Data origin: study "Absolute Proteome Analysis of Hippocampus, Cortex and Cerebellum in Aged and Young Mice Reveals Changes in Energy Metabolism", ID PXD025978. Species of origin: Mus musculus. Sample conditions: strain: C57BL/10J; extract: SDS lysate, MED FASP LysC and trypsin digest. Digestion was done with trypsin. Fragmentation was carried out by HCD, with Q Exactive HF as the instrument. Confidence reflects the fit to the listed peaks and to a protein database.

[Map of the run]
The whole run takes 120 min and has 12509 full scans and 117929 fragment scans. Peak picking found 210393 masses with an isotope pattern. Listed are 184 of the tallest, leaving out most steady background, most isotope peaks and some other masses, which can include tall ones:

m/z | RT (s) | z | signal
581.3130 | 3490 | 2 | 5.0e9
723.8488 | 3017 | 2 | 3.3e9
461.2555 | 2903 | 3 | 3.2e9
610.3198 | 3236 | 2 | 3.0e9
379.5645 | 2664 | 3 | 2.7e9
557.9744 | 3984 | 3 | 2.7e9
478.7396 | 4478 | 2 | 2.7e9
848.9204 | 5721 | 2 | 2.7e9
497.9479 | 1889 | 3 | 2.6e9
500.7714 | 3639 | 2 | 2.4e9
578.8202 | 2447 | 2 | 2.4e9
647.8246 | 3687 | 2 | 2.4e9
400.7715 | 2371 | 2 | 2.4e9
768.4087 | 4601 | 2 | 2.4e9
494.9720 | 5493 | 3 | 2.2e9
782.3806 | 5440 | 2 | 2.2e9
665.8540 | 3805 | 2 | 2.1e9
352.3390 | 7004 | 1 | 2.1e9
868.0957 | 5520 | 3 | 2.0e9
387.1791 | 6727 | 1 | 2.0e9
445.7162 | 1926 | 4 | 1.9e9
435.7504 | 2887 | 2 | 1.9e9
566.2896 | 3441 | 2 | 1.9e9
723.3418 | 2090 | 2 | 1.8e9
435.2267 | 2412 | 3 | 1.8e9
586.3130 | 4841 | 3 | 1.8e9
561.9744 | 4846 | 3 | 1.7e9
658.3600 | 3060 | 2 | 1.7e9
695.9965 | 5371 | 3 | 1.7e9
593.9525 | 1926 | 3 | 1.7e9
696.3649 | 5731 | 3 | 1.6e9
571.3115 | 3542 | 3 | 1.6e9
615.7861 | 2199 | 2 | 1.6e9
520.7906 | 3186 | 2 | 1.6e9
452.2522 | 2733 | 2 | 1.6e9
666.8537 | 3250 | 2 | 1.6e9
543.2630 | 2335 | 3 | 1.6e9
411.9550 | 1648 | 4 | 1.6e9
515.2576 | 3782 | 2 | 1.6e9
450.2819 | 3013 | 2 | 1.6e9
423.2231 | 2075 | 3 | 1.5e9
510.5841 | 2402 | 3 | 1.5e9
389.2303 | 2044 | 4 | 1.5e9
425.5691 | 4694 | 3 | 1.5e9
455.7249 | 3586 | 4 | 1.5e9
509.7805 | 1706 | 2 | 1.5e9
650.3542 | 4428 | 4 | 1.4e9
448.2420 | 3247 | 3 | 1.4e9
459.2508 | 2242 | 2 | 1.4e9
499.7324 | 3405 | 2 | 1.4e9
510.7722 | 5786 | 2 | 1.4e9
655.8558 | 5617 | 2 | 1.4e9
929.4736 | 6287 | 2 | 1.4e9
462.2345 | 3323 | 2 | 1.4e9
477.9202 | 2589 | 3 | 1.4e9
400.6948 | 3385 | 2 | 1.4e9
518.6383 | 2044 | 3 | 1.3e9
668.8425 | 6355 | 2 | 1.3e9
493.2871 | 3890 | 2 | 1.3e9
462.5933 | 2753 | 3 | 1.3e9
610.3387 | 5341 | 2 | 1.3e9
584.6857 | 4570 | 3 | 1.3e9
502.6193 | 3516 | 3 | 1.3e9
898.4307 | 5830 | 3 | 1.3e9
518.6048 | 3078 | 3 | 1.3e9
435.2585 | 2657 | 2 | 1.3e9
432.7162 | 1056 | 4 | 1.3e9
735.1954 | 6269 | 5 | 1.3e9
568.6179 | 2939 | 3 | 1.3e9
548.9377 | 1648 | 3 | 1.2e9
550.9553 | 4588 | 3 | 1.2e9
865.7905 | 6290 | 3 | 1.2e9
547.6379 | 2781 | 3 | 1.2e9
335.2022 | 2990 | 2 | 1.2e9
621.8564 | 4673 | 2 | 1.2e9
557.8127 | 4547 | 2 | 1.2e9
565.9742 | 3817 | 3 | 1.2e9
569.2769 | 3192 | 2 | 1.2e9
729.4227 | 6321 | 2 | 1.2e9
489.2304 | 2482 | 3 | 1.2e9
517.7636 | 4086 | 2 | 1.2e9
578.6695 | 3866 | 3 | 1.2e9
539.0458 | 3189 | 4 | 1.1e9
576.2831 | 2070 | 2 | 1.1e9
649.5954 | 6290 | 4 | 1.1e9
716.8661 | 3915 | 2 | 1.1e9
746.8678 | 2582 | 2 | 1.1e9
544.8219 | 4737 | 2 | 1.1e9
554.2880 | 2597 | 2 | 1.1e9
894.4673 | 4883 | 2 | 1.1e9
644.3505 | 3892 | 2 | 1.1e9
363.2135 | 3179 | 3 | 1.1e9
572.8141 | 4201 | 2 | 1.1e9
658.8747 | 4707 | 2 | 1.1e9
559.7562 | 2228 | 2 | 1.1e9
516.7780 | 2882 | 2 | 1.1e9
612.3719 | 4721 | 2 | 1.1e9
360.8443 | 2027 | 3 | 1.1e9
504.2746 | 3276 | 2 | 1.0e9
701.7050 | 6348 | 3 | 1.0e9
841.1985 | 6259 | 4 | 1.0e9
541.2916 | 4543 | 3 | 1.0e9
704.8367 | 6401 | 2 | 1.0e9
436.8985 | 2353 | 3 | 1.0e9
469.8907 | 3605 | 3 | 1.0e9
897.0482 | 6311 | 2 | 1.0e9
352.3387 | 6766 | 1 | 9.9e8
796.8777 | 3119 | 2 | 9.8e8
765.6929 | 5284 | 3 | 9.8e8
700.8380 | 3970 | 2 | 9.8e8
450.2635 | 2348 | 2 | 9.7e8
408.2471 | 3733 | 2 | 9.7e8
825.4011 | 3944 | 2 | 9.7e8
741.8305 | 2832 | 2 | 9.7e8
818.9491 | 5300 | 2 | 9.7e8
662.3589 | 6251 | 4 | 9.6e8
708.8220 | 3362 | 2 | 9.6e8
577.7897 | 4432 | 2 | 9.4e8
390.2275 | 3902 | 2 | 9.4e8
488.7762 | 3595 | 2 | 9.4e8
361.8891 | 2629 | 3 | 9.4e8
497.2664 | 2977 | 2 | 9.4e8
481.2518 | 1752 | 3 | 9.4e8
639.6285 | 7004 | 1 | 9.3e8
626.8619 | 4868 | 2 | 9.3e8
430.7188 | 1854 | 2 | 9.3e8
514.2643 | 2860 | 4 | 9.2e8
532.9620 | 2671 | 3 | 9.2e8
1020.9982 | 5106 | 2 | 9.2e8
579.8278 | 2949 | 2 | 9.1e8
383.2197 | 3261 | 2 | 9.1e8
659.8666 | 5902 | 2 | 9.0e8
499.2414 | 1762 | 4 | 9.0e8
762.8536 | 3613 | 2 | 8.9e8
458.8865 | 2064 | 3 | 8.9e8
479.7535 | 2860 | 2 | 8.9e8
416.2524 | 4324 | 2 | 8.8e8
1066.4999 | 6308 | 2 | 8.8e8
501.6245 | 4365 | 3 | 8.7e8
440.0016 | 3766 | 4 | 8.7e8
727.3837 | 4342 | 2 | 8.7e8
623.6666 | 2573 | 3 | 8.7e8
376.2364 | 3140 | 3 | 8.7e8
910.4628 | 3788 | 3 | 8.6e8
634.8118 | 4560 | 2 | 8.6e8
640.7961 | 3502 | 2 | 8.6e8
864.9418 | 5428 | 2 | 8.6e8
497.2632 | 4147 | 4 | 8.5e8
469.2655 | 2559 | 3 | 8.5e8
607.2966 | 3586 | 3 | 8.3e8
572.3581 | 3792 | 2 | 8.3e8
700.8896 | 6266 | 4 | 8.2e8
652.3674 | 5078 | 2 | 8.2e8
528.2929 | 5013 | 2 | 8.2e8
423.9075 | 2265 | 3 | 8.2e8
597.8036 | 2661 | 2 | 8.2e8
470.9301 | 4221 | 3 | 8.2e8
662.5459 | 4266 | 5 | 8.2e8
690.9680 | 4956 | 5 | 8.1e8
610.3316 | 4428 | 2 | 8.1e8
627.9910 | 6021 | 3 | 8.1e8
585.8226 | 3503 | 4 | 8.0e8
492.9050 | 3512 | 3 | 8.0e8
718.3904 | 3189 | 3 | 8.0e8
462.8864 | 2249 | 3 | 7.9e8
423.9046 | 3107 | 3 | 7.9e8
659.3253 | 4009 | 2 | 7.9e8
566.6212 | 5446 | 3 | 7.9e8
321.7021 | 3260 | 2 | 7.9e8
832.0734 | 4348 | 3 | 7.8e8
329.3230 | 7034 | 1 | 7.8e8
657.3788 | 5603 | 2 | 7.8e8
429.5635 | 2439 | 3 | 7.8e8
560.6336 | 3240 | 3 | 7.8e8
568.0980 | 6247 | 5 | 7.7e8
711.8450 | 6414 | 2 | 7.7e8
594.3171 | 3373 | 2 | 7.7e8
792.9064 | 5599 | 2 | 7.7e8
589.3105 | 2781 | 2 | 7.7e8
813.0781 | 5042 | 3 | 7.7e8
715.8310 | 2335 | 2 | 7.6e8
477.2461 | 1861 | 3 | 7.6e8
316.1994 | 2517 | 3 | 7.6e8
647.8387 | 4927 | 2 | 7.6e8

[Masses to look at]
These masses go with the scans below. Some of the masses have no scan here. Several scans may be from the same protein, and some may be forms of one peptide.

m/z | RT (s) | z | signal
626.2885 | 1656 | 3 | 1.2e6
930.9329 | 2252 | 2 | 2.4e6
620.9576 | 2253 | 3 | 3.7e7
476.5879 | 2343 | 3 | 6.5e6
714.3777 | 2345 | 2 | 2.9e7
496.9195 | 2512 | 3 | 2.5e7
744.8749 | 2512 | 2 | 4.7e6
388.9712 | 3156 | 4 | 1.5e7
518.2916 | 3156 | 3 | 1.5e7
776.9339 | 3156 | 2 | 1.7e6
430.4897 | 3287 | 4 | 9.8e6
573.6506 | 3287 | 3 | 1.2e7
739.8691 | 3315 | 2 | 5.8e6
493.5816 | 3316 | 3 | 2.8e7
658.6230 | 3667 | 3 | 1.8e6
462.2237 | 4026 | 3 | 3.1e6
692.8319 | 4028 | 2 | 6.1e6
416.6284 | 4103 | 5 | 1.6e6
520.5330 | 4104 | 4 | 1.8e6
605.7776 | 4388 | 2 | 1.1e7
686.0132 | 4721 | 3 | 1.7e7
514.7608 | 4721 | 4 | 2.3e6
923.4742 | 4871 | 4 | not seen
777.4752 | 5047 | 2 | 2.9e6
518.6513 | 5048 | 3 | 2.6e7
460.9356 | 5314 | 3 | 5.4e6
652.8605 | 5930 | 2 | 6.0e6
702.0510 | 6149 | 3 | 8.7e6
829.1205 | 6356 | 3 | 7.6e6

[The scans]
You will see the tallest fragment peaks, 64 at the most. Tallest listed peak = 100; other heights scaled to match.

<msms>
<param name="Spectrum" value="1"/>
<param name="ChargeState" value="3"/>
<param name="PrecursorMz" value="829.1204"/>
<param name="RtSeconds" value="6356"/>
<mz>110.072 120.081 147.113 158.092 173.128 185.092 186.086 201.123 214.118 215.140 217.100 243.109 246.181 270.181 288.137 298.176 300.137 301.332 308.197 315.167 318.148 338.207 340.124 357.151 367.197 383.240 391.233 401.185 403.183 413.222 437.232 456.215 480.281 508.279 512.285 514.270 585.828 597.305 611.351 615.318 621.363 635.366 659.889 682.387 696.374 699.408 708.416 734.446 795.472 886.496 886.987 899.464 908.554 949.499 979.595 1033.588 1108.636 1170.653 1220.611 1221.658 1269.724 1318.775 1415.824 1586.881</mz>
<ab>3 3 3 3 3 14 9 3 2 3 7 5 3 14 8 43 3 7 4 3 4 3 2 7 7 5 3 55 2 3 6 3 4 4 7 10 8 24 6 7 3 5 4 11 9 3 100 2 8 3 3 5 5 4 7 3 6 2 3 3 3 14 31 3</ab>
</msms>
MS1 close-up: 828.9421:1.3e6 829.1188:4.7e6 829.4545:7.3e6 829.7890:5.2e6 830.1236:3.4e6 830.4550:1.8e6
Fragment ions: 147.113 (y1 +K), 246.181 (y2 +V), 383.240 (y3 +H), 512.285 (y4 +E), 611.351 (y5 +V), 682.387 (y6 +A), 795.472 (y7 +L), 908.554 (y8 +L), 979.595 (y9 +A), 1108.636 (y10 +E), 1318.775 (y12 +PL), 659.889 (y12²⁺), 1415.824 (y13 +P), 708.416 (y13²⁺), 1586.881 (y15 +GN), 886.496 (y17²⁺ +NA), 185.092 (b2 +(ac)-AA), 298.176 (b3 +L), 401.185 (b4 +C), 514.270 (b5 +L), 615.318 (b6 +T), 899.464 (b9 +VNA), 699.408 (y13-H2O²⁺), 597.305 (b6-H2O), 696.374 (b7-H2O), 270.181 (a3), 158.092 (int(NA-CO)), 173.128 (int(TV-CO)), 186.086 (int(NA)), 201.123 (int(TV)), 214.118 (int(VN)), 215.140 (int(LT)), 217.100 (int(LC)), 243.109 (int(NAG)), 288.137 (int(ALC)), 300.137 (int(CLT-H2O)), 308.197 (int(PPL)), 315.167 (int(TVN)), 318.148 (int(CLT)), 357.151 (int(NAGN)), 508.279 (int(PPLEA)), 621.363 (int(PPLEAL)), 110.072 (H immonium)
Sequence: (ac)-AALCLTVNAGNPPLEALLAVEHVK
ID confidence: firm, 99%
Source protein: Bifunctional glutamate/proline--tRNA ligase (Eprs1, Q8CGC7)

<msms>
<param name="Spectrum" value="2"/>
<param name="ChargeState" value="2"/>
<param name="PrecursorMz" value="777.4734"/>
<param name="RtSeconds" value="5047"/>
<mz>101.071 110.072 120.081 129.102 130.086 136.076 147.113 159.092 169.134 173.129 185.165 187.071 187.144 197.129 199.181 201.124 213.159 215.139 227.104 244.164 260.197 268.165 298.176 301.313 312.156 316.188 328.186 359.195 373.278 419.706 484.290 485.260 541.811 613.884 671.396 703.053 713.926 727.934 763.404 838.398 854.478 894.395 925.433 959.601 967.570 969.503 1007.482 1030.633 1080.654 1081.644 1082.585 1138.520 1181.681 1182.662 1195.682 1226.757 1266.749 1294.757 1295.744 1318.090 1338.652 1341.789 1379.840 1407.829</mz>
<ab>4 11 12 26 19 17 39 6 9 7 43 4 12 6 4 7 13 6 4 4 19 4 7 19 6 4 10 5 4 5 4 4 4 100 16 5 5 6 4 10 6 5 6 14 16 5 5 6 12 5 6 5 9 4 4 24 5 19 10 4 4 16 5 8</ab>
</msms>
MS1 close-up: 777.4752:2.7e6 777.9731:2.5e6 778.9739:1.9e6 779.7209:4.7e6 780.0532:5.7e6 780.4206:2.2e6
Fragment ions: 147.113 (y1 +K), 260.197 (y2 +L), 373.278 (y3 +L), 959.601 (y8), 1030.633 (y9 +A), 1226.757 (y11 +PV), 613.884 (y11²⁺), 1341.789 (y12 +D), 671.396 (y12²⁺), 727.934 (y13²⁺ +I), 213.159 (b2 +VI), 328.186 (b3 +D), 1294.757 (b12), 1407.829 (b13 +L), 129.102 (y1-H2O), 130.086 (y1-NH3), 185.165 (a2), 1266.749 (a12), 1379.840 (a13), 169.134 (int(PV-CO)), 197.129 (int(PV)), 268.165 (int(PVA)), 312.156 (int(DPV)), 136.076 (Y immonium)
Sequence: VIDPVAPRYVALLK
ID confidence: firm, 98%
Source protein: Bifunctional glutamate/proline--tRNA ligase (Eprs1, Q8CGC7)

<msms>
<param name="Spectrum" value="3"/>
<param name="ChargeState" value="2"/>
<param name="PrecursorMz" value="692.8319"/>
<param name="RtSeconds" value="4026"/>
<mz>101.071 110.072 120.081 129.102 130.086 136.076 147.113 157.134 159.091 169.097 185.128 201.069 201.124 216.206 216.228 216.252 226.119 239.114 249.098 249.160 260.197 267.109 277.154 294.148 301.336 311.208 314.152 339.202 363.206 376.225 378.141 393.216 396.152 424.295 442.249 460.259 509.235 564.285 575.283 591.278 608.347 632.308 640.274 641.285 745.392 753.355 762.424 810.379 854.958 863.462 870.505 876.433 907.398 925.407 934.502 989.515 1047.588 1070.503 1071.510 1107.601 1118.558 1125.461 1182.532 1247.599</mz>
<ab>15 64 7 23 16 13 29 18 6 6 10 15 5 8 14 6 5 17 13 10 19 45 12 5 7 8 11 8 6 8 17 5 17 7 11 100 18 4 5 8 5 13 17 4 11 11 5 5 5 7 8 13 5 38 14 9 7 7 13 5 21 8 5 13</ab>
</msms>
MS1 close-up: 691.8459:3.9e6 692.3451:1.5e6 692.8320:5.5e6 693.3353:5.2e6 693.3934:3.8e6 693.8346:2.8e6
Fragment ions: 147.113 (y1 +K), 260.197 (y2 +L), 363.206 (y3 +C), 460.259 (y4 +P), 575.283 (y5 +D), 632.308 (y6 +G), 745.392 (y7 +L), 876.433 (y8 +M), 989.515 (y9 +L), 1118.558 (y10 +E), 1247.599 (y11 +E), 267.109 (b2 +HE), 396.152 (b3 +E), 509.235 (b4 +L), 640.274 (b5 +M), 753.355 (b6 +L), 810.379 (b7 +G), 925.407 (b8 +D), 1125.461 (b10 +PC), 129.102 (y1-H2O), 130.086 (y1-NH3), 442.249 (y4-H2O), 249.098 (b2-H2O), 378.141 (b3-H2O), 907.398 (b8-H2O), 239.114 (a2), 201.069 (int(PC)), 314.152 (int(PCL)), 110.072 (H immonium)
Sequence: HEELMLGDPCLK
ID confidence: firm, 99%
Source protein: Bifunctional glutamate/proline--tRNA ligase (Eprs1, Q8CGC7)
Looks chimeric with: LGPALATGNVVVM(ox)K/2 at m/z 693.39, with 294.148 (y2), 339.202 (b4), 393.216 (y3), 863.462 (y8), 934.502 (y9), 1047.588 (y10)

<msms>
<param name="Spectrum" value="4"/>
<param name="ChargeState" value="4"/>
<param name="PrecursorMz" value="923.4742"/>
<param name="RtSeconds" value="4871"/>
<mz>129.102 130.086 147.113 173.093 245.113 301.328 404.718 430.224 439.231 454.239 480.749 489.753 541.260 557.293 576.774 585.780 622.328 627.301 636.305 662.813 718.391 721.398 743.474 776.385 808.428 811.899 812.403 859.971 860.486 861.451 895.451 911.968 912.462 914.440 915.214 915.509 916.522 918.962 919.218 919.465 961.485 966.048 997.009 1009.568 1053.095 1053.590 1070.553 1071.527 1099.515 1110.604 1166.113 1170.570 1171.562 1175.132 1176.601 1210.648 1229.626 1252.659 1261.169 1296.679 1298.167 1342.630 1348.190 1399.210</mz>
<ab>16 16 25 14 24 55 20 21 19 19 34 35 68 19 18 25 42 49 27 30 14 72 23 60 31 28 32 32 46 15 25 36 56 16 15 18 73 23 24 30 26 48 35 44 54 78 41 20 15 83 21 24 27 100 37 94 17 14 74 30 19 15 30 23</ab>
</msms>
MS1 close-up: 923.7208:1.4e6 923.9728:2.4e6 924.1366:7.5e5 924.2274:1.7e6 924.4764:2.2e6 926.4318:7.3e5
Fragment ions: 147.113 (y1 +K), 743.474 (y6), 915.509 (y8 +GD), 859.971 (y15²⁺), 916.522 (y16²⁺ +L), 966.048 (y17²⁺ +V), 1009.568 (y18²⁺ +S), 1053.095 (y19²⁺ +S), 1110.604 (y20²⁺ +D), 1175.132 (y21²⁺ +E), 1210.648 (y22²⁺ +A), 1261.169 (y23²⁺ +T), 1296.679 (y24²⁺ +A), 1348.190 (y25²⁺ +C), 454.239 (b4), 622.328 (b6 +PA), 721.398 (b7 +V), 808.428 (b8 +S), 404.718 (b8²⁺), 895.451 (b9 +S), 1099.515 (b11 +TC), 1170.570 (b12 +A), 585.780 (b12²⁺), 636.305 (b13²⁺ +T), 1342.630 (b14 +A), 129.102 (y1-H2O), 130.086 (y1-NH3), 1166.113 (y21-H2O²⁺), 1252.659 (y23-NH3²⁺), 439.231 (b9-H2O²⁺), 489.753 (b10-H2O²⁺), 541.260 (b11-H2O²⁺), 576.774 (b12-H2O²⁺), 627.301 (b13-H2O²⁺), 662.813 (b14-H2O²⁺), 1071.527 (a11), 918.962 (p-H2O⁴⁺), 919.218 (p-NH3⁴⁺), 173.093 (int(AT)), 919.465 (p-NH3⁴⁺ 13C), 1053.590 (y19²⁺ 13C)
Sequence: ERPAPAVSSTCATAEDSSVLYSRVAVQGDVVRELK
ID confidence: firm, 99%
Source protein: Bifunctional glutamate/proline--tRNA ligase (Eprs1, Q8CGC7)

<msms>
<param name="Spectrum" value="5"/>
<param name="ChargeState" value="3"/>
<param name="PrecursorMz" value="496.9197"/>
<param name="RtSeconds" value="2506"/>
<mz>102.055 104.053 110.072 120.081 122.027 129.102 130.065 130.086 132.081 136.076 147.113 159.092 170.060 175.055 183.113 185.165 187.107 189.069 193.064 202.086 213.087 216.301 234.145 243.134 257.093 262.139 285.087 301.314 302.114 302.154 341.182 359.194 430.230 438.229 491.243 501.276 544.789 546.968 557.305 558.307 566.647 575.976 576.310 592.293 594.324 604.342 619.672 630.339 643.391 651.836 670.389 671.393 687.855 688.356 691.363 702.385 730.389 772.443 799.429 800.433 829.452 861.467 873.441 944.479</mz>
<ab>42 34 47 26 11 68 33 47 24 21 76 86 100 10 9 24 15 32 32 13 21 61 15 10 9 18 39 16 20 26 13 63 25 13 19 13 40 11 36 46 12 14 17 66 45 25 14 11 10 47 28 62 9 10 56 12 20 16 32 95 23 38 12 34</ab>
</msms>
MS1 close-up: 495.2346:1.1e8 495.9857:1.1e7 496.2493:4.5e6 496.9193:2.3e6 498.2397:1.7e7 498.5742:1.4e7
Fragment ions: 147.113 (y1 +K), 262.139 (y2 +D), 359.194 (y3 +P), 430.230 (y4 +A), 501.276 (y10²⁺), 544.789 (y11²⁺ +S), 594.324 (y12²⁺ +V), 651.836 (y13²⁺ +D), 302.114 (b2 +WD), 129.102 (y1-H2O), 130.086 (y1-NH3), 341.182 (y3-H2O), 491.243 (p-NH3³⁺), 159.092 (W immonium)
Sequence: WDVSGSRATVAPDK
ID confidence: firm, 99%
Source protein: a variant or close relative of Bifunctional glutamate/proline--tRNA ligase (Eprs1, Q8CGC7)

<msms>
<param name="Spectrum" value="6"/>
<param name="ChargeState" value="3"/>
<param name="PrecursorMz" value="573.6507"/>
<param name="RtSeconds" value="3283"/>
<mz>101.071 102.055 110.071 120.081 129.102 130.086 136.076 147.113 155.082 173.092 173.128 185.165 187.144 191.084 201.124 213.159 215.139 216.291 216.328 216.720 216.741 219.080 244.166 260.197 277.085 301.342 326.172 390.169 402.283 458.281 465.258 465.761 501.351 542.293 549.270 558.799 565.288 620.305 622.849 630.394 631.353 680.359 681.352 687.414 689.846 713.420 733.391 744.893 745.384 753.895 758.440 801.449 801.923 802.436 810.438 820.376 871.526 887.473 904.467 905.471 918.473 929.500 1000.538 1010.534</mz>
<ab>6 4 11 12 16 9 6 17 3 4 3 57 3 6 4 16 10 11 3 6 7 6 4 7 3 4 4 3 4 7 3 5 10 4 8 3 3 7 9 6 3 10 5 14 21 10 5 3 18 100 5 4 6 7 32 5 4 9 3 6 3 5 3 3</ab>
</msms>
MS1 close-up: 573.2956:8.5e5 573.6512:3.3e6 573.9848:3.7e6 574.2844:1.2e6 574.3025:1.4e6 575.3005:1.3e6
Fragment ions: 147.113 (y1 +K), 402.283 (y3 +VR), 501.351 (y4 +V), 630.394 (y5 +E), 687.414 (y6 +G), 918.473 (y8 +CQ), 622.849 (y11²⁺ +RVA), 680.359 (y12²⁺ +D), 753.895 (y13²⁺ +F), 810.438 (y14²⁺ +L), 213.159 (b2 +VL), 631.353 (b5 +FDR), 904.467 (b8 +VAC), 129.102 (y1-H2O), 130.086 (y1-NH3), 744.893 (y13-H2O²⁺), 745.384 (y13-NH3²⁺), 801.923 (y14-NH3²⁺), 185.165 (a2), 101.071 (Q immonium), 102.055 (E immonium), 120.081 (F immonium)
Sequence: VLFDRVACQGEVVRK
ID confidence: firm, 99%
Source protein: Bifunctional glutamate/proline--tRNA ligase (Eprs1, Q8CGC7)

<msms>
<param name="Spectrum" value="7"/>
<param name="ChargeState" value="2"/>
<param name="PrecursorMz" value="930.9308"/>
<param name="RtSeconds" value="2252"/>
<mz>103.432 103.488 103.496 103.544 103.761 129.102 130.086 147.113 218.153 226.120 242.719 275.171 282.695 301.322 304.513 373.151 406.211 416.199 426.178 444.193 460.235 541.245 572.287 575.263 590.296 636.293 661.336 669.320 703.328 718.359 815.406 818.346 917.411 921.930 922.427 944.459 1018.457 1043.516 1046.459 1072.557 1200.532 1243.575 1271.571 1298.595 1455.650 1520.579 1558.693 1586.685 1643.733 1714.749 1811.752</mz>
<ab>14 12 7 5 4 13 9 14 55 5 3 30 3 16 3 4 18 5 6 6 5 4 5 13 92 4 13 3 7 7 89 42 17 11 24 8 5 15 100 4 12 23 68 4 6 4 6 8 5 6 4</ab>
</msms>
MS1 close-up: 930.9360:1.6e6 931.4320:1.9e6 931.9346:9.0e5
Fragment ions: 147.113 (y1 +K), 218.153 (y2 +A), 275.171 (y3 +G), 406.211 (y4 +M), 590.296 (y6 +PS), 661.336 (y7 +A), 718.359 (y8 +G), 815.406 (y9 +P), 944.459 (y10 +E), 1043.516 (y11 +V), 460.235 (b4), 575.263 (b5 +D), 703.328 (b6 +Q), 818.346 (b7 +D), 917.411 (b8 +V), 1046.459 (b9 +E), 1200.532 (b11 +PG), 1271.571 (b12 +A), 636.293 (b12²⁺), 1455.650 (b14 +PS), 1586.685 (b15 +M), 1643.733 (b16 +G), 1714.749 (b17 +A), 129.102 (y1-H2O), 130.086 (y1-NH3), 572.287 (y6-H2O), 1018.457 (a9), 1243.575 (a12), 1558.693 (a15), 921.930 (p-H2O²⁺), 922.427 (p-NH3²⁺), 226.120 (int(PGA)), 444.193 (int(PSMGA)), 541.245 (int(PGAPSM))
Sequence: MTARDQDVEPGAPSMGAK
ID confidence: firm, 99%
Source protein: Bifunctional glutamate/proline--tRNA ligase (Eprs1, Q8CGC7)

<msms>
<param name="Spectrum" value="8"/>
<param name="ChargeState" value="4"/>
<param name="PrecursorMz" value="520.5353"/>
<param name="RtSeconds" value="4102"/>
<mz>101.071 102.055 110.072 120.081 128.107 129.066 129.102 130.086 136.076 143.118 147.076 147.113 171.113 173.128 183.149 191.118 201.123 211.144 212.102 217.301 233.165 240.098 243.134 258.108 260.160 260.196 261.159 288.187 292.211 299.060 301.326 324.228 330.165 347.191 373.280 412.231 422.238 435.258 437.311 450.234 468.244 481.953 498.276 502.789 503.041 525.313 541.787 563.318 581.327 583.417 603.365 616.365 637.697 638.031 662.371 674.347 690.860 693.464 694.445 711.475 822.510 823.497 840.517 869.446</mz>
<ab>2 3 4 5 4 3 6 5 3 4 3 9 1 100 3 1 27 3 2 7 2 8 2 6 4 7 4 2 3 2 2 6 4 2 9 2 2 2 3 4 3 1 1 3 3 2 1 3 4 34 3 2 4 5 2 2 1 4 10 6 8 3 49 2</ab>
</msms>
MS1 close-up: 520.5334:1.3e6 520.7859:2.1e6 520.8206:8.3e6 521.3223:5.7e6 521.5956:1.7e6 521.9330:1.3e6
Fragment ions: 147.113 (y1 +K), 412.231 (y4 +GHA), 525.313 (y5 +I), 662.371 (y6 +H), 498.276 (y9²⁺ +GYL), 541.787 (y10²⁺ +S), 201.123 (b2 +VT), 603.365 (b5 +VRF), 129.102 (y1-H2O), 130.086 (y1-NH3), 173.128 (a2), 102.055 (E immonium), 110.072 (H immonium), 120.081 (F immonium), 136.076 (Y immonium)
Sequence: VTVRFPPEASGYLHIGHAK
ID confidence: good, 90%
Source protein: Bifunctional glutamate/proline--tRNA ligase (Eprs1, Q8CGC7)
Looks chimeric with: SIEQPILLK/2 at m/z 520.82, with 260.196 (y2), 330.165 (b3), 373.280 (y3), 583.417 (y5), 711.475 (y6), 840.517 (y7)

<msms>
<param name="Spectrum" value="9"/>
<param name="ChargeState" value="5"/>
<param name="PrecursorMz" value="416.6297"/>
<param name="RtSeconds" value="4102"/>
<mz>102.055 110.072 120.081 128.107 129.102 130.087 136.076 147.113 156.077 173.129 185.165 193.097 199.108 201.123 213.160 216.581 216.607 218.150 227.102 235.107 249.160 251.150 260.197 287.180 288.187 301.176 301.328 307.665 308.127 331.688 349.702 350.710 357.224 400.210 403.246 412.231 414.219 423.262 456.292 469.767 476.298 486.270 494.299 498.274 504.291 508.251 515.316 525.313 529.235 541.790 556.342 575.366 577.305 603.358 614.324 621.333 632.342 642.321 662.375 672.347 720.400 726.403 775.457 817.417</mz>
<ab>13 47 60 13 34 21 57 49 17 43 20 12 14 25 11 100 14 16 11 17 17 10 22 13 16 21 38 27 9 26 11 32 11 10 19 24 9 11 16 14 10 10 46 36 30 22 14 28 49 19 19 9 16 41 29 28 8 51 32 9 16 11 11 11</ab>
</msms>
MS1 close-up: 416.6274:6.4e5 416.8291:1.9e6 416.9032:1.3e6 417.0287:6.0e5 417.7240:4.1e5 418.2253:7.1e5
The same neutral mass as scan 8, at another charge and at about the same time. The peaks in common include scan 8's b2, b5, y1, y4, y5, y6, y9²⁺ and y10²⁺.
Fragment ions: 147.113 (y1 +K), 218.150 (y2 +A), 412.231 (y4 +GH), 525.313 (y5 +I), 662.375 (y6 +H), 331.688 (y6²⁺), 775.457 (y7 +L), 469.767 (y8²⁺ +Y), 498.274 (y9²⁺ +G), 541.790 (y10²⁺ +S), 577.305 (y11²⁺ +A), 201.123 (b2 +VT), 456.292 (b4 +VR), 603.358 (b5 +F), 350.710 (b6²⁺ +P), 621.333 (b17³⁺), 129.102 (y1-H2O), 130.087 (y1-NH3), 173.129 (a2), 575.366 (a5), 199.108 (int(PE-CO)), 227.102 (int(PE)), 251.150 (int(LH)), 357.224 (int(TVR)), 403.246 (int(VRF)), 504.291 (int(TVRF)), 102.055 (E immonium), 110.072 (H immonium), 120.081 (F immonium), 136.076 (Y immonium)
Sequence: VTVRFPPEASGYLHIGHAK
ID confidence: firm, 99%
Source protein: Bifunctional glutamate/proline--tRNA ligase (Eprs1, Q8CGC7)

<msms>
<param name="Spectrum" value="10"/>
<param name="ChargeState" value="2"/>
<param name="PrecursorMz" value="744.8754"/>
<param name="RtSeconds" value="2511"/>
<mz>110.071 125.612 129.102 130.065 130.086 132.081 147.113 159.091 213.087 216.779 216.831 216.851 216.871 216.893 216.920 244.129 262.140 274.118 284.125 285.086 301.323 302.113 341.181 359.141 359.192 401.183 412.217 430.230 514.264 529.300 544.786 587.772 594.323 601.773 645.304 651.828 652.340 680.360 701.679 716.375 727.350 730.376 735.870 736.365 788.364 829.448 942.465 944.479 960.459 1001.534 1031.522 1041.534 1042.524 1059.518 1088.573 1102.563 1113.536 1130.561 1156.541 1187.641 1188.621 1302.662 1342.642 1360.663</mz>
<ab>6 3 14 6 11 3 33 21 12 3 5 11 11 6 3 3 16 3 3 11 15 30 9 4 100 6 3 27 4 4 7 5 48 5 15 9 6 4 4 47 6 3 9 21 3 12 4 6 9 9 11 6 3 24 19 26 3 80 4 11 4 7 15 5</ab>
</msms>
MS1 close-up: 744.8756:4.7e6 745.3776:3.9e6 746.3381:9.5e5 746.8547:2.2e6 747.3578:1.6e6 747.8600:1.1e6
The same neutral mass as scan 5, in a different charge state and at about the same time. Shared peaks include that scan's b2, y1, y2, y3, y4, y11²⁺, y12²⁺ and y13²⁺.
Fragment ions: 147.113 (y1 +K), 262.140 (y2 +D), 359.192 (y3 +P), 430.230 (y4 +A), 529.300 (y5 +V), 1001.534 (y10), 1088.573 (y11 +S), 544.786 (y11²⁺), 1187.641 (y12 +V), 594.323 (y12²⁺), 1302.662 (y13 +D), 651.828 (y13²⁺), 302.113 (b2 +WD), 401.183 (b3 +V), 788.364 (b7), 960.459 (b9 +AT), 1059.518 (b10 +V), 1130.561 (b11 +A), 1342.642 (b13 +PD), 129.102 (y1-H2O), 130.086 (y1-NH3), 244.129 (y2-H2O), 341.181 (y3-H2O), 412.217 (y4-H2O), 1113.536 (b11-NH3), 274.118 (a2), 1031.522 (a10), 1102.563 (a11), 735.870 (p-H2O²⁺), 736.365 (p-NH3²⁺), 213.087 (int(PD)), 284.125 (int(APD)), 159.091 (W immonium)
Sequence: WDVSGSRATVAPDK
ID confidence: firm, 99%
Source protein: a variant or close relative of Bifunctional glutamate/proline--tRNA ligase (Eprs1, Q8CGC7)

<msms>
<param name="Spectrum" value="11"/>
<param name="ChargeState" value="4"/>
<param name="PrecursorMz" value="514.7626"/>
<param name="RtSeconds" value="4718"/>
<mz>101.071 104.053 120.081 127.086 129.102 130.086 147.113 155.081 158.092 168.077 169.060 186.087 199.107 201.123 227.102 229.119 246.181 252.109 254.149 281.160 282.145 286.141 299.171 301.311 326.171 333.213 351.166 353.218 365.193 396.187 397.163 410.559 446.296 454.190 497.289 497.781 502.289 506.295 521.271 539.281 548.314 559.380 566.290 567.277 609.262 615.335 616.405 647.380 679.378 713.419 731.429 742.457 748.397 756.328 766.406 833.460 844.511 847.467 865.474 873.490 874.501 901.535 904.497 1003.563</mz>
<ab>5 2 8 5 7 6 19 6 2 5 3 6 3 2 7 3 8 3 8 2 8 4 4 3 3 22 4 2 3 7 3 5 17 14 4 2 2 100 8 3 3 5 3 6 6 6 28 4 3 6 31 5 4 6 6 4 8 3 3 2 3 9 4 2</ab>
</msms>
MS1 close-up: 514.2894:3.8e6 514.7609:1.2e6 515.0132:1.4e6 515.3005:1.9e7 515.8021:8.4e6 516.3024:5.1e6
Fragment ions: 147.113 (y1 +K), 548.314 (y5), 647.380 (y6 +V), 833.460 (y7 +W), 904.497 (y8 +A), 1003.563 (y9 +V), 502.289 (y9²⁺), 615.335 (y11²⁺ +PE), 410.559 (y11³⁺), 252.109 (b2 +NH), 365.193 (b3 +I), 609.262 (b5 +ED), 756.328 (b6 +F), 129.102 (y1-H2O), 130.086 (y1-NH3), 120.081 (F immonium)
Sequence: NHIEDFAPEVAWVTRSGK
ID confidence: firm, 99%
Source protein: Bifunctional glutamate/proline--tRNA ligase (Eprs1, Q8CGC7)

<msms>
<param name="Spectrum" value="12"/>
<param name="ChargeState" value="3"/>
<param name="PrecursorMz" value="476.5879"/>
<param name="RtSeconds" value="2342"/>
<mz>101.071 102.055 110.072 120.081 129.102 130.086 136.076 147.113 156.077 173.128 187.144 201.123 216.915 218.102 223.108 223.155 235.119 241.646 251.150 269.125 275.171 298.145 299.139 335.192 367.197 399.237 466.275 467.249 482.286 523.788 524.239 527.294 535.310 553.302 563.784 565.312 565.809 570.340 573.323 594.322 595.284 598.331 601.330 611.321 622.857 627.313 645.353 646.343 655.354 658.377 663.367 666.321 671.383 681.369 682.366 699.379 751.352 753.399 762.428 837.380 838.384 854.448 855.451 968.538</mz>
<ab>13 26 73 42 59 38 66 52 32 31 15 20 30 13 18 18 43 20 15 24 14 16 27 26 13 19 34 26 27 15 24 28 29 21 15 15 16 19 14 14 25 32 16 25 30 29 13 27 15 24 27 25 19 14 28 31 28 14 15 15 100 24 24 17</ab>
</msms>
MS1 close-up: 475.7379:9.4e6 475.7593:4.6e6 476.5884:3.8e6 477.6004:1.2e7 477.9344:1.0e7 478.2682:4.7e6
Fragment ions: 147.113 (y1 +K), 335.192 (y3 +ST), 535.310 (y5 +TV), 663.367 (y6 +Q), 762.428 (y7 +V), 269.125 (b3 +PGN), 595.284 (b7), 666.321 (b8 +A), 129.102 (y1-H2O), 130.086 (y1-NH3), 645.353 (y6-H2O), 646.343 (y6-NH3), 101.071 (Q immonium)
Sequence: PGNPSAAAVQTVSTK
ID confidence: firm, 99%
Source protein: Bifunctional glutamate/proline--tRNA ligase (Eprs1, Q8CGC7)

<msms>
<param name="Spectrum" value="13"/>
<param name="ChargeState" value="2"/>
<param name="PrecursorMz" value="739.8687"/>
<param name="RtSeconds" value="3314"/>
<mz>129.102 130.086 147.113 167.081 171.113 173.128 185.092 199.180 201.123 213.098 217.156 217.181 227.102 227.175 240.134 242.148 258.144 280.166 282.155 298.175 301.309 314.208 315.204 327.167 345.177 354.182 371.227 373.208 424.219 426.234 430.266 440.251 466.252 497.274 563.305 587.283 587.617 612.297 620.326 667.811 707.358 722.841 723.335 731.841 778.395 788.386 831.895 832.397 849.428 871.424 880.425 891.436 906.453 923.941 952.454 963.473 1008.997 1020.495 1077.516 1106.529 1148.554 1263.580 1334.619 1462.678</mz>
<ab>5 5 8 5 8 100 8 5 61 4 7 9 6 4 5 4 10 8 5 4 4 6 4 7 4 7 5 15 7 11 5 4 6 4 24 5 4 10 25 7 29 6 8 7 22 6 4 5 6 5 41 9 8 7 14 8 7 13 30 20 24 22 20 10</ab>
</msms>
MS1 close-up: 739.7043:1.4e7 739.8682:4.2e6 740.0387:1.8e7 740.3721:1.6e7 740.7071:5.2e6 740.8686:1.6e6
Fragment ions: 147.113 (y1 +K), 373.208 (y3 +PE), 227.175 (b2 +LI), 891.436 (b7), 1106.529 (b9 +TN), 129.102 (y1-H2O), 130.086 (y1-NH3), 258.144 (y2-H2O), 199.180 (a2)
Sequence: LIMRFDDTNPEK
ID confidence: good, 90%
Source protein: Bifunctional glutamate/proline--tRNA ligase (Eprs1, Q8CGC7)

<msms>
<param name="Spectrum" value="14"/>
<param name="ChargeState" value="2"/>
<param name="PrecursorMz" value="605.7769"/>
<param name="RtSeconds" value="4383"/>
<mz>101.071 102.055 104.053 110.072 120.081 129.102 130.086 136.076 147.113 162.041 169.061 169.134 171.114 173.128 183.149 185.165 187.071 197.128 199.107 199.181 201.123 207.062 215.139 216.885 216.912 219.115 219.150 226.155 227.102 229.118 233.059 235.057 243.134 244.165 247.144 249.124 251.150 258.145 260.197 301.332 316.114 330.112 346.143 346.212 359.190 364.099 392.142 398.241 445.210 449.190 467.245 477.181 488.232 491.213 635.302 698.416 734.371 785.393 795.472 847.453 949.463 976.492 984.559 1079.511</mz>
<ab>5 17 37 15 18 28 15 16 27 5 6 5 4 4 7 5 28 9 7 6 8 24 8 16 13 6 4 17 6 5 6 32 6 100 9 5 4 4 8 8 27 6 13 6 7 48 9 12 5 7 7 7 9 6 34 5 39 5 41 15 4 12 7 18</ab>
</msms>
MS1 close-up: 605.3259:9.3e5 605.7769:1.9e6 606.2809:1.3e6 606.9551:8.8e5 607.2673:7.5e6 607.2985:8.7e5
Fragment ions: 147.113 (y1 +K), 244.165 (y2 +P), 359.190 (y3 +D), 488.232 (y4 +E), 635.302 (y5 +F), 734.371 (y6 +V), 847.453 (y7 +I), 976.492 (y8 +E), 1079.511 (y9 +C), 235.057 (b2 +MC), 364.099 (b3 +E), 477.181 (b4 +I), 129.102 (y1-H2O), 130.086 (y1-NH3), 226.155 (y2-H2O), 207.062 (a2), 449.190 (a4), 215.139 (int(EI-CO)), 219.150 (int(VF-CO)), 233.059 (int(CE)), 243.134 (int(EI)), 247.144 (int(VF)), 346.143 (int(CEI)), 392.142 (int(FED)), 445.210 (int(CEIV)), 491.213 (int(VFED)), 102.055 (E immonium), 104.053 (M immonium), 120.081 (F immonium)
Sequence: MCEIVFEDPK
ID confidence: firm, 99%
Source protein: Bifunctional glutamate/proline--tRNA ligase (Eprs1, Q8CGC7)

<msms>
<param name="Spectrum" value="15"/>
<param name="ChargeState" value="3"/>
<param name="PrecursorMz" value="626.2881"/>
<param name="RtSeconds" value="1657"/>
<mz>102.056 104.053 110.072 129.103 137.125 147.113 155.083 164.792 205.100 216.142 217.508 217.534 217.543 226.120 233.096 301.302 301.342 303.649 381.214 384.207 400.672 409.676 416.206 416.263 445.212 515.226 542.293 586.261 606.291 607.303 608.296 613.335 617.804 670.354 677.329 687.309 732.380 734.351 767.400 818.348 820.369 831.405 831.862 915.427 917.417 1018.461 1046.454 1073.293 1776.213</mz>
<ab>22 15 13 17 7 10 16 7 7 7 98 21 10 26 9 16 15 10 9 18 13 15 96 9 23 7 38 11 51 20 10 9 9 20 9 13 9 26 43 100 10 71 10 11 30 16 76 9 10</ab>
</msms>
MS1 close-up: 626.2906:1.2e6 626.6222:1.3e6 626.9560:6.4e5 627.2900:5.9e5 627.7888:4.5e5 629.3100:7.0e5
Compared with scan 7, the neutral mass is about 16.00 Da heavier. Recurring here: scan 7's b7, b8, b9 and y1. Moved by the same mass: scan 7's y6 to 606.291, y7 to 677.329, y8 to 734.351, y9 to 831.405.
Fragment ions: 147.113 (y1 +K), 606.291 (y6), 303.649 (y6²⁺), 677.329 (y7 +A), 734.351 (y8 +G), 831.405 (y9 +P), 416.206 (y9²⁺), 233.096 (b2 +MT), 818.348 (b7), 409.676 (b7²⁺), 917.417 (b8 +V), 1046.454 (b9 +E), 129.103 (y1-H2O), 542.293 (y6-CH4SO), 613.335 (y7-CH4SO), 670.354 (y8-CH4SO), 767.400 (y9-CH4SO), 384.207 (y9-CH4SO²⁺), 400.672 (b7-H2O²⁺), 205.100 (a2), 1018.461 (a9), 155.083 (int(PG)), 226.120 (int(PGA)), 102.056 (E immonium), 104.053 (M immonium)
Sequence: MTARDQDVEPGAPSM(ox)GAK
ID confidence: good, 90%
Source protein: Bifunctional glutamate/proline--tRNA ligase (Eprs1, Q8CGC7)

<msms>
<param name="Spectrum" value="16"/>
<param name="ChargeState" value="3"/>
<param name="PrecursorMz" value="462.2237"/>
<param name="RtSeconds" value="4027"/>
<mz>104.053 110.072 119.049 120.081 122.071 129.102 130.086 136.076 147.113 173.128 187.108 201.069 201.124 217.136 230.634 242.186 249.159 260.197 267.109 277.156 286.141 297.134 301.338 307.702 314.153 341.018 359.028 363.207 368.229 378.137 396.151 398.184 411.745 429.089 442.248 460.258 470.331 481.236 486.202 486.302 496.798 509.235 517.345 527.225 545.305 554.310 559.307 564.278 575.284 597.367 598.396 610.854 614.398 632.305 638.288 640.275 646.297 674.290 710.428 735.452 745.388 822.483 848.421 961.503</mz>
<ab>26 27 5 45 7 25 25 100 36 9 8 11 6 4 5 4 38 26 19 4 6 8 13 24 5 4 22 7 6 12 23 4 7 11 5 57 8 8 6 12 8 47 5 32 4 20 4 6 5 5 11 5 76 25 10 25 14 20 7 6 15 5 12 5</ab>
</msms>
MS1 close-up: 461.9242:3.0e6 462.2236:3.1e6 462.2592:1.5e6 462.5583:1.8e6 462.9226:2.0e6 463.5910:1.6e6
The same neutral mass as scan 3, in a different charge state and at about the same time. Shared peaks include that scan's b5, y1, y2, y3, y4, y5, y6 and y7.
Fragment ions: 147.113 (y1 +K), 260.197 (y2 +L), 363.207 (y3 +C), 460.258 (y4 +P), 230.634 (y4²⁺), 575.284 (y5 +D), 632.305 (y6 +G), 745.388 (y7 +L), 267.109 (b2 +HE), 396.151 (b3 +E), 509.235 (b4 +L), 640.275 (b5 +M), 129.102 (y1-H2O), 130.086 (y1-NH3), 242.186 (y2-H2O), 442.248 (y4-H2O), 378.137 (b3-H2O), 286.141 (int(LGD)), 314.153 (int(PCL)), 104.053 (M immonium), 110.072 (H immonium)
Sequence: HEELMLGDPCLK
ID confidence: firm, 99%
Source protein: Bifunctional glutamate/proline--tRNA ligase (Eprs1, Q8CGC7)

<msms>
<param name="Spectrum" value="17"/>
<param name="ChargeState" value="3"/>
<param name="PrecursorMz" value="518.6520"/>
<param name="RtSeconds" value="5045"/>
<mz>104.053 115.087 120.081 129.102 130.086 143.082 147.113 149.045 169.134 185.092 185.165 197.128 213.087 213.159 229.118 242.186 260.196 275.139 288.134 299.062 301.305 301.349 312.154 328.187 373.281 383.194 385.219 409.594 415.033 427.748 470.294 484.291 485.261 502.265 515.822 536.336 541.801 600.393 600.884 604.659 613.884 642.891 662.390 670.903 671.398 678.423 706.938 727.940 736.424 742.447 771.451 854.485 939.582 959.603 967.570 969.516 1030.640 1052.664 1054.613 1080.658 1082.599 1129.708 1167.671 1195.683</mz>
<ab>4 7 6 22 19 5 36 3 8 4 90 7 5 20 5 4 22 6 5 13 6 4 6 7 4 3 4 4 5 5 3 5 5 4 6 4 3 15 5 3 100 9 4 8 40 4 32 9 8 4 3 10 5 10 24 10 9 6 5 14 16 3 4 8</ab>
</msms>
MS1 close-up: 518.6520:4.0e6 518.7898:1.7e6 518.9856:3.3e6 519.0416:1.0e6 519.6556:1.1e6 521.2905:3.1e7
Same neutral mass as scan 2, in a different charge state and at about the same time. The peaks in common include that scan's y1, y2, y3, y8, y9, y11²⁺, y12²⁺ and y13²⁺.
Fragment ions: 147.113 (y1 +K), 260.196 (y2 +L), 373.281 (y3 +L), 959.603 (y8), 1030.640 (y9 +A), 515.822 (y9²⁺), 1129.708 (y10 +V), 613.884 (y11²⁺ +P), 409.594 (y11³⁺), 671.398 (y12²⁺ +D), 727.940 (y13²⁺ +I), 213.159 (b2 +VI), 328.187 (b3 +D), 129.102 (y1-H2O), 130.086 (y1-NH3), 242.186 (y2-H2O), 662.390 (y12-H2O²⁺), 185.165 (a2), 169.134 (int(PV-CO)), 185.092 (int(DP-CO)), 197.128 (int(PV)), 213.087 (int(DP)), 229.118 (int(ID)), 312.154 (int(DPV)), 383.194 (int(DPVA))
Sequence: VIDPVAPRYVALLK
ID confidence: firm, 98%
Source protein: Bifunctional glutamate/proline--tRNA ligase (Eprs1, Q8CGC7)

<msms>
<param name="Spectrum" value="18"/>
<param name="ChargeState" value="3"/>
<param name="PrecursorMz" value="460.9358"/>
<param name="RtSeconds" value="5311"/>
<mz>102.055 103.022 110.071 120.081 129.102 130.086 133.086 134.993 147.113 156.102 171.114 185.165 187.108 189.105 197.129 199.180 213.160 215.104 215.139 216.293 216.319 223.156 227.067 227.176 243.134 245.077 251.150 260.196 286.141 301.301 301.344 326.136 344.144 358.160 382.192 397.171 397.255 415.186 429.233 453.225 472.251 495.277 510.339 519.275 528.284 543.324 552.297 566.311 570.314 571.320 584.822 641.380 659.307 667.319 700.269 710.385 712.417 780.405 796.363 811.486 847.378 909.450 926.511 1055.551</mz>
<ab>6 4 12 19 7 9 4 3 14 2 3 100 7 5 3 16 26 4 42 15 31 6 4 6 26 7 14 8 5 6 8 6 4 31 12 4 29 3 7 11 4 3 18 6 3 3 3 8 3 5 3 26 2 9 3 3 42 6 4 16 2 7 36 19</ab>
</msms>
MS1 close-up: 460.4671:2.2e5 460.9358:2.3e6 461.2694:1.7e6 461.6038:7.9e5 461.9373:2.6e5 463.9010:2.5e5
Fragment ions: 147.113 (y1 +K), 260.196 (y2 +I), 397.255 (y3 +H), 510.339 (y4 +L), 641.380 (y5 +M), 712.417 (y6 +A), 811.486 (y7 +V), 926.511 (y8 +D), 1055.551 (y9 +E), 528.284 (y9²⁺), 584.822 (y10²⁺ +L), 213.160 (b2 +VI), 570.314 (b5 +LED), 129.102 (y1-H2O), 130.086 (y1-NH3), 519.275 (y9-H2O²⁺), 552.297 (b5-H2O), 185.165 (a2), 171.114 (int(VA)), 187.108 (int(DV-CO)), 199.180 (int(IL-CO)), 215.104 (int(DV)), 215.139 (int(LE-CO)), 223.156 (int(LH-CO)), 227.067 (int(ED-H2O)), 227.176 (int(IL)), 243.134 (int(LE)), 245.077 (int(ED)), 251.150 (int(LH)), 286.141 (int(DVA)), 326.136 (int(EDV-H2O)), 344.144 (int(EDV)), 358.160 (int(LED)), 382.192 (int(MLH)), 453.225 (int(AMLH)), 495.277 (int(MLHI)), 102.055 (E immonium), 110.071 (H immonium)
Sequence: VILEDVAMLHIK
ID confidence: firm, 99%
Source protein: Bifunctional glutamate/proline--tRNA ligase (Eprs1, Q8CGC7)

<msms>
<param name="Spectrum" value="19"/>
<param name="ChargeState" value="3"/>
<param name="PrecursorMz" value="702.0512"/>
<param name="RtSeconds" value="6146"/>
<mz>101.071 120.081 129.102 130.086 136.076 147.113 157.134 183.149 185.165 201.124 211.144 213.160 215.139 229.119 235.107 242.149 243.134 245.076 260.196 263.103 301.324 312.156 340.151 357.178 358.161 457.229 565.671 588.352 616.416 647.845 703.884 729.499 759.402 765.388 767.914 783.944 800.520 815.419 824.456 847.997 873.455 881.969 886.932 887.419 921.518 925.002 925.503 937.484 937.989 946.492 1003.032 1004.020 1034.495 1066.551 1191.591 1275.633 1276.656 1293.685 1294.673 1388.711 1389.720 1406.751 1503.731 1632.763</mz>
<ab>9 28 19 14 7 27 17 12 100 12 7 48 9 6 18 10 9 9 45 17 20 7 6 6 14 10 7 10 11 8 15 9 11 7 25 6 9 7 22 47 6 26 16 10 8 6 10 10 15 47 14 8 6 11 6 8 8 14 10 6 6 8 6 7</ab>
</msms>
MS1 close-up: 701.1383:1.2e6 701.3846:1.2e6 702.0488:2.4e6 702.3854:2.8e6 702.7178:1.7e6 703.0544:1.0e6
Fragment ions: 147.113 (y1 +K), 260.196 (y2 +L), 1066.551 (y9), 1293.685 (y11 +NL), 1406.751 (y12 +L), 703.884 (y12²⁺), 767.914 (y13²⁺ +Q), 824.456 (y14²⁺ +I), 881.969 (y15²⁺ +D), 946.492 (y16²⁺ +E), 1003.032 (y17²⁺ +L), 213.160 (b2 +VL), 457.229 (b4 +ED), 925.503 (b8), 129.102 (y1-H2O), 130.086 (y1-NH3), 1276.656 (y11-NH3), 759.402 (y13-NH3²⁺), 873.455 (y15-NH3²⁺), 937.484 (y16-H2O²⁺), 185.165 (a2), 201.124 (int(DI-CO)), 215.139 (int(LE-CO)), 229.119 (int(DI)), 242.149 (int(IQ)), 243.134 (int(LE)), 245.076 (int(ED)), 340.151 (int(LED-H2O)), 357.178 (int(DIQ)), 358.161 (int(LED)), 101.071 (Q immonium), 120.081 (F immonium), 937.989 (y16-H2O²⁺ 13C)
Sequence: VLEDIQLNLFTRASEDLK
ID confidence: good, 90%
Source protein: Bifunctional glutamate/proline--tRNA ligase (Eprs1, Q8CGC7)

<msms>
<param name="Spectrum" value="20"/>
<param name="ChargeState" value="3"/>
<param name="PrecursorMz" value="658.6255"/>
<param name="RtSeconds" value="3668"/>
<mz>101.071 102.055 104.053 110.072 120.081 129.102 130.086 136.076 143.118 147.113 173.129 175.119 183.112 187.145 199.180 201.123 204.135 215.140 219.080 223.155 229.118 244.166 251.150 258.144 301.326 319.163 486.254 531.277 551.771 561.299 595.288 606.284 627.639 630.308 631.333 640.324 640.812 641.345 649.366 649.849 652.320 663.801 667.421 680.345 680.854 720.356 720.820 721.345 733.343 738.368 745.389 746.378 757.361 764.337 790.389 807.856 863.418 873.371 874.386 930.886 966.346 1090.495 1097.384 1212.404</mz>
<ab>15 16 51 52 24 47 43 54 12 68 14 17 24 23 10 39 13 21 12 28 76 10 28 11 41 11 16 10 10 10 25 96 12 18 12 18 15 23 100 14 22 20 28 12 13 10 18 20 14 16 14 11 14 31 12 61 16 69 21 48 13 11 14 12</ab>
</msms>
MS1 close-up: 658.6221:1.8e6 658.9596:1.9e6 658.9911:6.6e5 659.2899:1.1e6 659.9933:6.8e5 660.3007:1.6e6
Fragment ions: 175.119 (y1 +R), 649.366 (y5), 606.284 (y10²⁺), 663.801 (y11²⁺ +N(deam)), 720.820 (y12²⁺ +N), 764.337 (y13²⁺ +S), 807.856 (y14²⁺ +S), 873.371 (y15²⁺ +M), 930.886 (y16²⁺ +D), 229.118 (b2 +ID), 746.378 (y6-H2O), 201.123 (a2), 187.145 (int(TL-CO)), 215.140 (int(TL)), 219.080 (int(MS)), 104.053 (M immonium), 136.076 (Y immonium)
Sequence: IDMSSNN(deam)GCMRDPTLYR
ID confidence: good, 90%
Source protein: Bifunctional glutamate/proline--tRNA ligase (Eprs1, Q8CGC7)

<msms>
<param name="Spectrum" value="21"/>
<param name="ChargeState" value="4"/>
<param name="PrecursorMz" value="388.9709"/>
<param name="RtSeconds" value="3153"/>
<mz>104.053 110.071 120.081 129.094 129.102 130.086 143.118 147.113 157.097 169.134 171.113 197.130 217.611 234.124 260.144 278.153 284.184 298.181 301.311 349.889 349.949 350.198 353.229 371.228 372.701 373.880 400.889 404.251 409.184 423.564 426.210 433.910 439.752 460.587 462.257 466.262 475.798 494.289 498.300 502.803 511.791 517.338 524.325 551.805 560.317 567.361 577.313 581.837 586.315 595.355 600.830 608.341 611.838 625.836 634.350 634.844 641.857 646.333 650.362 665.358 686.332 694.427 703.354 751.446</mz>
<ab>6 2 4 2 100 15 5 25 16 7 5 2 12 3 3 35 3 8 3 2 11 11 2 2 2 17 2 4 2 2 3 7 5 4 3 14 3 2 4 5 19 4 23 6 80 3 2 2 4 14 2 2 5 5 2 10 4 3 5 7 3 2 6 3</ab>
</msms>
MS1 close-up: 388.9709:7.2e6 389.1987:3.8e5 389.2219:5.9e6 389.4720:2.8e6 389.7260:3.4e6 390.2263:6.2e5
Fragment ions: 147.113 (y1 +K), 278.153 (y2 +M), 646.333 (y5 +PRD), 703.354 (y6 +G), 600.830 (y10²⁺), 400.889 (y10³⁺), 650.362 (y11²⁺ +V), 433.910 (y11³⁺), 466.262 (y12³⁺ +P), 349.949 (y12⁴⁺), 157.097 (b2 +GV), 751.446 (b7), 130.086 (y1-NH3), 260.144 (y2-H2O), 686.332 (y6-NH3), 494.289 (b10-NH3²⁺), 129.102 (a2), 169.134 (int(VP-CO)), 197.130 (int(VP)), 353.229 (int(PVR)), 426.210 (int(GPRD)), 498.300 (int(VRLE)), 595.355 (int(PVRLE)), 694.427 (int(PVRLEV)), 104.053 (M immonium), 350.198 (y12⁴⁺ 13C)
Sequence: GVPVRLEVGPRDMK
ID confidence: firm, 99%
Source protein: Bifunctional glutamate/proline--tRNA ligase (Eprs1, Q8CGC7)

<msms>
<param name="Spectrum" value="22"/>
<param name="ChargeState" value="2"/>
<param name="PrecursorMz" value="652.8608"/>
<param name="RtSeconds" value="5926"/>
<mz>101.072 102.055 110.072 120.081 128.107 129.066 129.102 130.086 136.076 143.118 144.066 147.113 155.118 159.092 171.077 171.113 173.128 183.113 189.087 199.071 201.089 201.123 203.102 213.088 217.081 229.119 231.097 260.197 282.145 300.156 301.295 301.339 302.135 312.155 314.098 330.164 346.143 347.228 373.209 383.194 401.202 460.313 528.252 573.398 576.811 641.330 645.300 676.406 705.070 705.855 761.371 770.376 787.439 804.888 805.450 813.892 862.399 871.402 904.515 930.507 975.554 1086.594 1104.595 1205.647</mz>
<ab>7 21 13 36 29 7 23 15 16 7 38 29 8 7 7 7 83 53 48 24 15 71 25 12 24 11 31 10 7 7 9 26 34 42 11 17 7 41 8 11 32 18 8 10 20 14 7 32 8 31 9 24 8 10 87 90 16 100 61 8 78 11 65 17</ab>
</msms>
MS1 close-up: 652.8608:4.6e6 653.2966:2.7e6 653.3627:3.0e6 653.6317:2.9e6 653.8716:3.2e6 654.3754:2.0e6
Fragment ions: 147.113 (y1 +K), 260.197 (y2 +L), 347.228 (y3 +S), 460.313 (y4 +L), 573.398 (y5 +L), 676.406 (y6 +C), 805.450 (y7 +E), 904.515 (y8 +V), 975.554 (y9 +A), 1104.595 (y10 +E), 1205.647 (y11 +T), 201.123 (b2 +VT), 330.164 (b3 +E), 401.202 (b4 +A), 129.102 (y1-H2O), 130.086 (y1-NH3), 787.439 (y7-H2O), 1086.594 (y10-H2O), 183.113 (b2-H2O), 312.155 (b3-H2O), 383.194 (b4-H2O), 173.128 (a2), 373.209 (a4), 143.118 (int(AV-CO)), 171.113 (int(AV)), 203.102 (int(TE-CO)), 213.088 (int(TE-H2O)), 229.119 (int(VE)), 231.097 (int(TE)), 282.145 (int(EAV-H2O)), 300.156 (int(EAV)), 302.135 (int(TEA)), 346.143 (int(ECL)), 102.055 (E immonium)
Sequence: VTEAVECLLSLK
ID confidence: firm, 99%
Source protein: Bifunctional glutamate/proline--tRNA ligase (Eprs1, Q8CGC7)

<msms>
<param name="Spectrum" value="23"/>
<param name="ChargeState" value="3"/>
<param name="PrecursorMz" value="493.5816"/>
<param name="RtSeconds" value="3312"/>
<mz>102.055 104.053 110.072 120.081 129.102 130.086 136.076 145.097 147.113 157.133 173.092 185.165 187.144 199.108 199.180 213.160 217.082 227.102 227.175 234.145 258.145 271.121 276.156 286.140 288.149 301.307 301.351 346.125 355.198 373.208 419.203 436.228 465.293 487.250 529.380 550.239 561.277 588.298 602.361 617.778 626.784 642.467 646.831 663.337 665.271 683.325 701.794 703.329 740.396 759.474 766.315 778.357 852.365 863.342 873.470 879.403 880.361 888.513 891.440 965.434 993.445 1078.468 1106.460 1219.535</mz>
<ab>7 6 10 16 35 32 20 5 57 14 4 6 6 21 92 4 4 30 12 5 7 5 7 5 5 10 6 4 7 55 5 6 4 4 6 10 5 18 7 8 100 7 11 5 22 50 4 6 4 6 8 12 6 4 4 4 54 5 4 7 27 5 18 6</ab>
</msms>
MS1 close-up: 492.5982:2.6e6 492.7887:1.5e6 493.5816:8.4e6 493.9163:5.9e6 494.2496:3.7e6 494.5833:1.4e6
The same neutral mass as scan 13, at another charge and at about the same time. Recurring here: that scan's b2, b7, y1 and y3.
Fragment ions: 147.113 (y1 +K), 276.156 (y2 +E), 373.208 (y3 +P), 487.250 (y4 +N), 588.298 (y5 +T), 703.329 (y6 +D), 626.784 (y10²⁺), 683.325 (y11²⁺ +I), 227.175 (b2 +LI), 891.440 (b7), 129.102 (y1-H2O), 130.086 (y1-NH3), 258.145 (y2-H2O), 355.198 (y3-H2O), 286.140 (y5-NH3²⁺), 617.778 (y10-H2O²⁺), 199.180 (a2), 199.108 (int(PE-CO)), 217.082 (int(DT)), 227.102 (int(PE)), 288.149 (int(MR)), 419.203 (int(RFD)), 102.055 (E immonium), 104.053 (M immonium), 120.081 (F immonium)
Sequence: LIMRFDDTNPEK
ID confidence: firm, 99%
Source protein: Bifunctional glutamate/proline--tRNA ligase (Eprs1, Q8CGC7)

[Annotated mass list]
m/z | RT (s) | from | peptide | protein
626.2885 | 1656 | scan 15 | MTARDQDVEPGAPSM(ox)GAK | Eprs1
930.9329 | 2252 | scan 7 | MTARDQDVEPGAPSMGAK | Eprs1
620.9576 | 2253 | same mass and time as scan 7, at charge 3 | MTARDQDVEPGAPSMGAK | Eprs1
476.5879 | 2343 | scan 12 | PGNPSAAAVQTVSTK | Eprs1
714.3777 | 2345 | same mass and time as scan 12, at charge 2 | PGNPSAAAVQTVSTK | Eprs1
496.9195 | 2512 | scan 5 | WDVSGSRATVAPDK | a variant or close relative of Eprs1
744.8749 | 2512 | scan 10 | WDVSGSRATVAPDK | a variant or close relative of Eprs1
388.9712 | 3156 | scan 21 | GVPVRLEVGPRDMK | Eprs1
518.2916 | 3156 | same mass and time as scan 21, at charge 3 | GVPVRLEVGPRDMK | Eprs1
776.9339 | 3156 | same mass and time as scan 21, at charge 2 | GVPVRLEVGPRDMK | Eprs1
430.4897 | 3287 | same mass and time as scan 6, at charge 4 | VLFDRVACQGEVVRK | Eprs1
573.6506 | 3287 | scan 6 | VLFDRVACQGEVVRK | Eprs1
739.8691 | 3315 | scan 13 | LIMRFDDTNPEK | Eprs1
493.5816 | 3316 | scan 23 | LIMRFDDTNPEK | Eprs1
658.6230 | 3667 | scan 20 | IDMSSNN(deam)GCMRDPTLYR | Eprs1
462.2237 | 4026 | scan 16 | HEELMLGDPCLK | Eprs1
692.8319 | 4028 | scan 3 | HEELMLGDPCLK | Eprs1
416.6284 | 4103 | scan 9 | VTVRFPPEASGYLHIGHAK | Eprs1
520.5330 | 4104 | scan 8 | VTVRFPPEASGYLHIGHAK | Eprs1
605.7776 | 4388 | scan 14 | MCEIVFEDPK | Eprs1
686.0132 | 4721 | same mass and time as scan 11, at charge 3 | NHIEDFAPEVAWVTRSGK | Eprs1
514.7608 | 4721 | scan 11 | NHIEDFAPEVAWVTRSGK | Eprs1
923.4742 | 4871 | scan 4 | ERPAPAVSSTCATAEDSSVLYSRVAVQGDVVRELK | Eprs1
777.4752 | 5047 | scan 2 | VIDPVAPRYVALLK | Eprs1
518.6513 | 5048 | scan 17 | VIDPVAPRYVALLK | Eprs1
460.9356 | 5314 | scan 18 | VILEDVAMLHIK | Eprs1
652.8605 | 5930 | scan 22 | VTEAVECLLSLK | Eprs1
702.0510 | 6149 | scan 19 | VLEDIQLNLFTRASEDLK | Eprs1
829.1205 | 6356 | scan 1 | (ac)-AALCLTVNAGNPPLEALLAVEHVK | Eprs1

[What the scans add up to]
- Scans 1, 2, 3, 4, 5, 6, 7, 8, 9, 10, 11, 12, 13, 14, 15, 16, 17, 18, 19, 20, 21, 22 and 23: 17 peptides of Bifunctional glutamate/proline--tRNA ligase (Eprs1, Q8CGC7) or of its close relatives.